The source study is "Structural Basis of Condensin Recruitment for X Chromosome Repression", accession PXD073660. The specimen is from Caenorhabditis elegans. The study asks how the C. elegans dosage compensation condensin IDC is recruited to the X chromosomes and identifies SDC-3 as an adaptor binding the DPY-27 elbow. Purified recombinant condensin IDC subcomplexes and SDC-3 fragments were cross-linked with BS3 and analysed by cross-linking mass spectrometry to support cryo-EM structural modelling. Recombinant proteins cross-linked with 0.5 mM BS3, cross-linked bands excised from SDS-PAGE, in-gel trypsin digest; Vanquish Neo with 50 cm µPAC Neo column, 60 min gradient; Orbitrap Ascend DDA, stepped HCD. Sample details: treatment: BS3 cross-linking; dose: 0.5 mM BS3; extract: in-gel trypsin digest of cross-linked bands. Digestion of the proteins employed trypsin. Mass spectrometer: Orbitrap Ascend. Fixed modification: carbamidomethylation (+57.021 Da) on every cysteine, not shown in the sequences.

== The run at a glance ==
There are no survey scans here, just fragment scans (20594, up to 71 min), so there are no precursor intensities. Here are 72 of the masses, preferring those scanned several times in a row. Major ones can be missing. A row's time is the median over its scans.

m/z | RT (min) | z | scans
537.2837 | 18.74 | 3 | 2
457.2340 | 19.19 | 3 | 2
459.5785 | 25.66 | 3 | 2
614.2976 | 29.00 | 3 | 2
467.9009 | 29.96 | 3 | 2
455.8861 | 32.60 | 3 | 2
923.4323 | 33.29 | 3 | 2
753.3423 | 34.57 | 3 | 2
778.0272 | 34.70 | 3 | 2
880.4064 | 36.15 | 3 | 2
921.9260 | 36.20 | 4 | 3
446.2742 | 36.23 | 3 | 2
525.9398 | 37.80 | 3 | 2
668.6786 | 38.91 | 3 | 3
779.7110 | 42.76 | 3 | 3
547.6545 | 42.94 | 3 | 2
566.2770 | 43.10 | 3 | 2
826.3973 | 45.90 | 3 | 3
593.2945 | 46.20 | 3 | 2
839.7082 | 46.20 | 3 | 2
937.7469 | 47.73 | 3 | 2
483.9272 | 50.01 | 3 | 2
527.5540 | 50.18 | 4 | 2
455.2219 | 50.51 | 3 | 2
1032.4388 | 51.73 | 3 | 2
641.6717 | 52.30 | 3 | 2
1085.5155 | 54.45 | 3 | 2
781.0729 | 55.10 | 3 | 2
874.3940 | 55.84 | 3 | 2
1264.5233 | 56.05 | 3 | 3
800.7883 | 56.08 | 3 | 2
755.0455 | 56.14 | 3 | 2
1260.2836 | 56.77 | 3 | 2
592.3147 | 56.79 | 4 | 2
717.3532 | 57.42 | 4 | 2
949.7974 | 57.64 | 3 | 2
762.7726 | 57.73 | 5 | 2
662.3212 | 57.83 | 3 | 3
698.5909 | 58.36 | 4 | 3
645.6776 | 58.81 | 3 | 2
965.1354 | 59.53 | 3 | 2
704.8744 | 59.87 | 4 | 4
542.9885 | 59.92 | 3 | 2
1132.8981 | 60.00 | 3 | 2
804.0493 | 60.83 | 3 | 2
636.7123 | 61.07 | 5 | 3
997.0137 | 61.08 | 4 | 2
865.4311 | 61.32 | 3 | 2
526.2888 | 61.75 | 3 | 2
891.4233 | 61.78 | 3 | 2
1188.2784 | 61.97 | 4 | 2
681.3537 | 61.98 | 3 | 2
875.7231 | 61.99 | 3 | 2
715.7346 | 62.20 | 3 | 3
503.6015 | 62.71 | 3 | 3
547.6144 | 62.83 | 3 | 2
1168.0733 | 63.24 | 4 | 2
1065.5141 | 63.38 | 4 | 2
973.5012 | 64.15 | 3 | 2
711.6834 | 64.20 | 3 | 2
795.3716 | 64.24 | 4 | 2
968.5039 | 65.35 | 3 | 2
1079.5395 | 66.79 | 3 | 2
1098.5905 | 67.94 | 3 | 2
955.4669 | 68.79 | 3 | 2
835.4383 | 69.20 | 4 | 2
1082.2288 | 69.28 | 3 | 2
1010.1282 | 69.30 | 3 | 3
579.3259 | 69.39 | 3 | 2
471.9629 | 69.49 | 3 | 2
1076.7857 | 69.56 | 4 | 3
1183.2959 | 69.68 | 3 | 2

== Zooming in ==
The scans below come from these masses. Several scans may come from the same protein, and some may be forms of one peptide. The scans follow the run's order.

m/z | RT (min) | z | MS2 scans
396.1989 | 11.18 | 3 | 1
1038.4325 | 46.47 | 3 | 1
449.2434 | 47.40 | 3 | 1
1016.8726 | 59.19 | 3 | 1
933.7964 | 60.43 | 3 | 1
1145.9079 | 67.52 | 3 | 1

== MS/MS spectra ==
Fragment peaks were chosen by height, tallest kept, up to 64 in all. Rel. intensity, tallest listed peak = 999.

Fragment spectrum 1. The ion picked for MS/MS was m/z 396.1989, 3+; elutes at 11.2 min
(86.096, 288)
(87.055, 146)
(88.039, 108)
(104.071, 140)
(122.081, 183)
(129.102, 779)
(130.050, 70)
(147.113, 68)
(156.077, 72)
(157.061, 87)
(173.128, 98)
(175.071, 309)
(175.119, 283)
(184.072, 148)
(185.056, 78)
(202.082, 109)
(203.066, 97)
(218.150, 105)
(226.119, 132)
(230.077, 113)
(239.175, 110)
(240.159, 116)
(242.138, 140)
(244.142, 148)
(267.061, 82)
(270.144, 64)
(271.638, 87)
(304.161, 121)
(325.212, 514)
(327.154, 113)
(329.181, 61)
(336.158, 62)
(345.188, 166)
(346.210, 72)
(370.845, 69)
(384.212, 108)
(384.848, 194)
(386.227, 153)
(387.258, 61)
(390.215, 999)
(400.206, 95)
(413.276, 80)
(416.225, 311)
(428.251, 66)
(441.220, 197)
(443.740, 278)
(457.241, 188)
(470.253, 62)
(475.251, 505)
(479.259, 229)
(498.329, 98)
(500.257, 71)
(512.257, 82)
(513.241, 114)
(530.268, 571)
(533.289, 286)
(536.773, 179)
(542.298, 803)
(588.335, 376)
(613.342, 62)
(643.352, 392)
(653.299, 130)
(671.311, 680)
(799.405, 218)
Assignments: no ion series assigned
Interpretation: unknown

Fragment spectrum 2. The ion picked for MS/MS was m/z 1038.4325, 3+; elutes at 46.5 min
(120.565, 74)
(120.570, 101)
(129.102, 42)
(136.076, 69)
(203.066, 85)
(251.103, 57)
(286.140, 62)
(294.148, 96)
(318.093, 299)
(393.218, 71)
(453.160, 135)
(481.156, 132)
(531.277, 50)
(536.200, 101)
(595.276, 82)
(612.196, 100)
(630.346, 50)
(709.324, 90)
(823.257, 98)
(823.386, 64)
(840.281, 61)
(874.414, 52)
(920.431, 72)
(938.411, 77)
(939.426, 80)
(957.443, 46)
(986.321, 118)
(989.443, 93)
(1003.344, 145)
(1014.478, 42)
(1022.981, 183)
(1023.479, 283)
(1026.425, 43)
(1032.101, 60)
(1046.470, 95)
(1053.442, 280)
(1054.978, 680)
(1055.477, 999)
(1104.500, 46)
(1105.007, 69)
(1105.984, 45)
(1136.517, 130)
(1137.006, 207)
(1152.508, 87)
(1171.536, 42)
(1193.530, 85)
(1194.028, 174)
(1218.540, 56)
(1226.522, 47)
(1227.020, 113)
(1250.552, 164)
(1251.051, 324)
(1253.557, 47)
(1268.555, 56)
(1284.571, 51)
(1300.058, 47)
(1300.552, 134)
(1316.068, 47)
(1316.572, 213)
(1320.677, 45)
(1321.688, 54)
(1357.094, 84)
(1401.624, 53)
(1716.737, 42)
Assignments: no ion series assigned
Interpretation: no reliable match
Several fragments fit a peptide of similar m/z: SDDYMNNYPGDRPADFTVNDEVSDVM(ox)K, charge 3, m/z 1037.43; its peaks: 203.066 is b2+; 294.148 is y2+; 318.093 is b3+; 393.218 is y3+; 481.156 is b4+; 595.276 is y5+; 612.196 is b5+; 823.386 is y7+; 840.281 is b7+; 938.411 is y8+; 1003.344 is b8+

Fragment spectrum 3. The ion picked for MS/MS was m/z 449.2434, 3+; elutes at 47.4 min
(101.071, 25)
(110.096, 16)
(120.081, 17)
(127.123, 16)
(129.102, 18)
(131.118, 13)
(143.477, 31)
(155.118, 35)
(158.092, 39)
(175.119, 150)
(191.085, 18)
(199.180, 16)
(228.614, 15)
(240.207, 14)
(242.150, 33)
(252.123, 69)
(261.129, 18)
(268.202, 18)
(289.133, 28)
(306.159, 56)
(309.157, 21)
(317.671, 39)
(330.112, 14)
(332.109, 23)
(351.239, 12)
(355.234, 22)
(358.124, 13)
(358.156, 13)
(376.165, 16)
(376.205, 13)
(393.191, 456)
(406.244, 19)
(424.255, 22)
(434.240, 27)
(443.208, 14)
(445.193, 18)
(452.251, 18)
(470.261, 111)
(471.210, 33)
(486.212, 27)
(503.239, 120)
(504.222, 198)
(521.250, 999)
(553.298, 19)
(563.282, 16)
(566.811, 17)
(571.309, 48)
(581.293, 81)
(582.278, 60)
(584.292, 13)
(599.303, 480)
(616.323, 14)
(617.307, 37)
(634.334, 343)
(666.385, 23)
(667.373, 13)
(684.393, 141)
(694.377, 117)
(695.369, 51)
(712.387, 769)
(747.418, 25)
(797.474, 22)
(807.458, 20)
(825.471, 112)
Assignments: 175.119 is y1+ +R; 521.250 is y4+ +M(ox)AQ; 261.129 is y4++; 634.334 is y5+ +L; 317.671 is y5++; 470.261 is b5+; 712.387 is b7+ +LE; 825.471 is b8+ +L; 158.092 is y1-NH3+; 503.239 is y4-H2O+; 504.222 is y4-NH3+; 617.307 is y5-NH3+; 309.157 is y5-NH3++; 452.251 is b5-H2O+; 694.377 is b7-H2O+; 807.458 is b8-H2O+; 684.393 is a7+; 797.474 is a8+; 101.071 is Q immonium
Interpretation: ALEVGLELM(ox)AQR
Certainty: weak
Competing matches: ALEVGELLM(ox)AQR (very weak)

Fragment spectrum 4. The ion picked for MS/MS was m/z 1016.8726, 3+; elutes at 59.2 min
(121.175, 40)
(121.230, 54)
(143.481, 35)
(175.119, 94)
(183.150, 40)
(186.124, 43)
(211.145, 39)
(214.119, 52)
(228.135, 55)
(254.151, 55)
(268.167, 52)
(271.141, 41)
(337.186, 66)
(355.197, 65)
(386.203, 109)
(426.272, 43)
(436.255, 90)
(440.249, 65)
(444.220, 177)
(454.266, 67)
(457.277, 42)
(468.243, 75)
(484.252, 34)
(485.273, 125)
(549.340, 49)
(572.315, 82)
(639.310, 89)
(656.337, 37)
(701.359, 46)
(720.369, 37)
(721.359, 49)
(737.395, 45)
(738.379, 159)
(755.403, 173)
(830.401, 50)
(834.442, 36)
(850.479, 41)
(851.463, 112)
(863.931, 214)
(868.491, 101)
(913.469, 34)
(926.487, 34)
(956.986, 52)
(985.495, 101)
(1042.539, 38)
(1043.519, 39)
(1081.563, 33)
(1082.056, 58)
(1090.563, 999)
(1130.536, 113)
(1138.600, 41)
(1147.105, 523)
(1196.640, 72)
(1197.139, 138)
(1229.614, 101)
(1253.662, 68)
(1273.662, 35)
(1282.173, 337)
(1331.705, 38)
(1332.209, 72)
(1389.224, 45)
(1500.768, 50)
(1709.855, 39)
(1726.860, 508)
Assignments: no ion series assigned
Interpretation: unidentified

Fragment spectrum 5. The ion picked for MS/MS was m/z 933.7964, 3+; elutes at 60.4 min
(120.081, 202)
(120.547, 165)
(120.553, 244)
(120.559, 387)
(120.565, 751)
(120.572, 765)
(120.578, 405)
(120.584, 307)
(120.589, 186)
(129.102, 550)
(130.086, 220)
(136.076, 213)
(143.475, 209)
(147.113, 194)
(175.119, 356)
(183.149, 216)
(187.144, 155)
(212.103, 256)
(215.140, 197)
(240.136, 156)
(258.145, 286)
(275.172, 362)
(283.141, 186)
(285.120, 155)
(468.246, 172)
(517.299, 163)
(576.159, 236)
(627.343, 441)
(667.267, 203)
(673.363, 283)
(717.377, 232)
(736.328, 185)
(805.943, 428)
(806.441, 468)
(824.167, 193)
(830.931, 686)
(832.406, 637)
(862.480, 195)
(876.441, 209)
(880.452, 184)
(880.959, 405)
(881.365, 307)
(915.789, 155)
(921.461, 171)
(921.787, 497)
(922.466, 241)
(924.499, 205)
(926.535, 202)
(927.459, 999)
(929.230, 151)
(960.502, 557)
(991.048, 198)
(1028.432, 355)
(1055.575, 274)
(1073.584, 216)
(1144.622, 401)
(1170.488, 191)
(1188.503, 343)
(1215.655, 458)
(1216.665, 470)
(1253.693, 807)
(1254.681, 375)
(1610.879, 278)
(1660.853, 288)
Assignments: no ion series assigned
Interpretation: no confident match

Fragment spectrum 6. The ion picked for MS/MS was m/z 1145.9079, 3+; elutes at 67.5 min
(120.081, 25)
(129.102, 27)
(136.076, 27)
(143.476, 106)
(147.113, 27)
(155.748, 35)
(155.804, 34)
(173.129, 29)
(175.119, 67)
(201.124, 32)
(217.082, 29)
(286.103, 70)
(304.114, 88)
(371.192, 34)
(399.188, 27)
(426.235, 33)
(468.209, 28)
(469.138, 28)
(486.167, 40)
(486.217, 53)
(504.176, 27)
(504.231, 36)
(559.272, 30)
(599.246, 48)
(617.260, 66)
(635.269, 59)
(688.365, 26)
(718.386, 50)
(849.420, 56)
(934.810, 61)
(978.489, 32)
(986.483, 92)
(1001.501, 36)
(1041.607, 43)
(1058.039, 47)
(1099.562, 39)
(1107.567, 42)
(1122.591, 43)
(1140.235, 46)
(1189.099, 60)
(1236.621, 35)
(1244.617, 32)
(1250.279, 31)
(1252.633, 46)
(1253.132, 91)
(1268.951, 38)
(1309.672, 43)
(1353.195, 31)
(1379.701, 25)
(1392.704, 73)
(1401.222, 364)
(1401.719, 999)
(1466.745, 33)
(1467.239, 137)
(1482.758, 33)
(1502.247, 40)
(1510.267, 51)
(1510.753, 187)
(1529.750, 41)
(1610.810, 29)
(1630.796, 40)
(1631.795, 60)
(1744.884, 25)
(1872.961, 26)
Assignments: 175.119 is y1+ +R; 718.386 is y6+; 849.420 is y7+ +M; 986.483 is y8+ +H; 1099.562 is y9+ +L; 1529.750 is y13+; 1630.796 is y14+ +T; 1252.633 is y21++; 1401.222 is y24++ +PSI; 1466.745 is y25++ +M; 1510.267 is y26++ +S; 217.082 is b2+ +TD; 304.114 is b3+ +S; 504.231 is b5+ +LS; 635.269 is b6+ +M; 1392.704 is y24-NH3++; 286.103 is b3-H2O+; 399.188 is b4-H2O+; 486.217 is b5-H2O+; 617.260 is b6-H2O+; 1140.235 is parent-NH3+++; 371.192 is internal LEQ; 426.235 is internal PSIQ; 688.365 is internal PSIQYV; 136.076 is Y immonium; 1253.132 is y21++ isotope; 1401.719 is y24++ isotope; 1631.795 is y14+ isotope
Interpretation: TDSLSMPSIQYVLEQLTSNQTLHMNNTTIR
Certainty: weak

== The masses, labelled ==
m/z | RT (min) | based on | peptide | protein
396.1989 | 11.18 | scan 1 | unassigned | -
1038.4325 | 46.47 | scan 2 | unassigned | -
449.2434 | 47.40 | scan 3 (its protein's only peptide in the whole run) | ALEVGLELM(ox)AQR (uncertain) | C18H7.1, if the peptide is right (rests on one peptide)
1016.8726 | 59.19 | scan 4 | unassigned | -
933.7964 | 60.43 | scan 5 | unassigned | -
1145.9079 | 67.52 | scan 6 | TDSLSMPSIQYVLEQLTSNQTLHMNNTTIR (only a guess) | -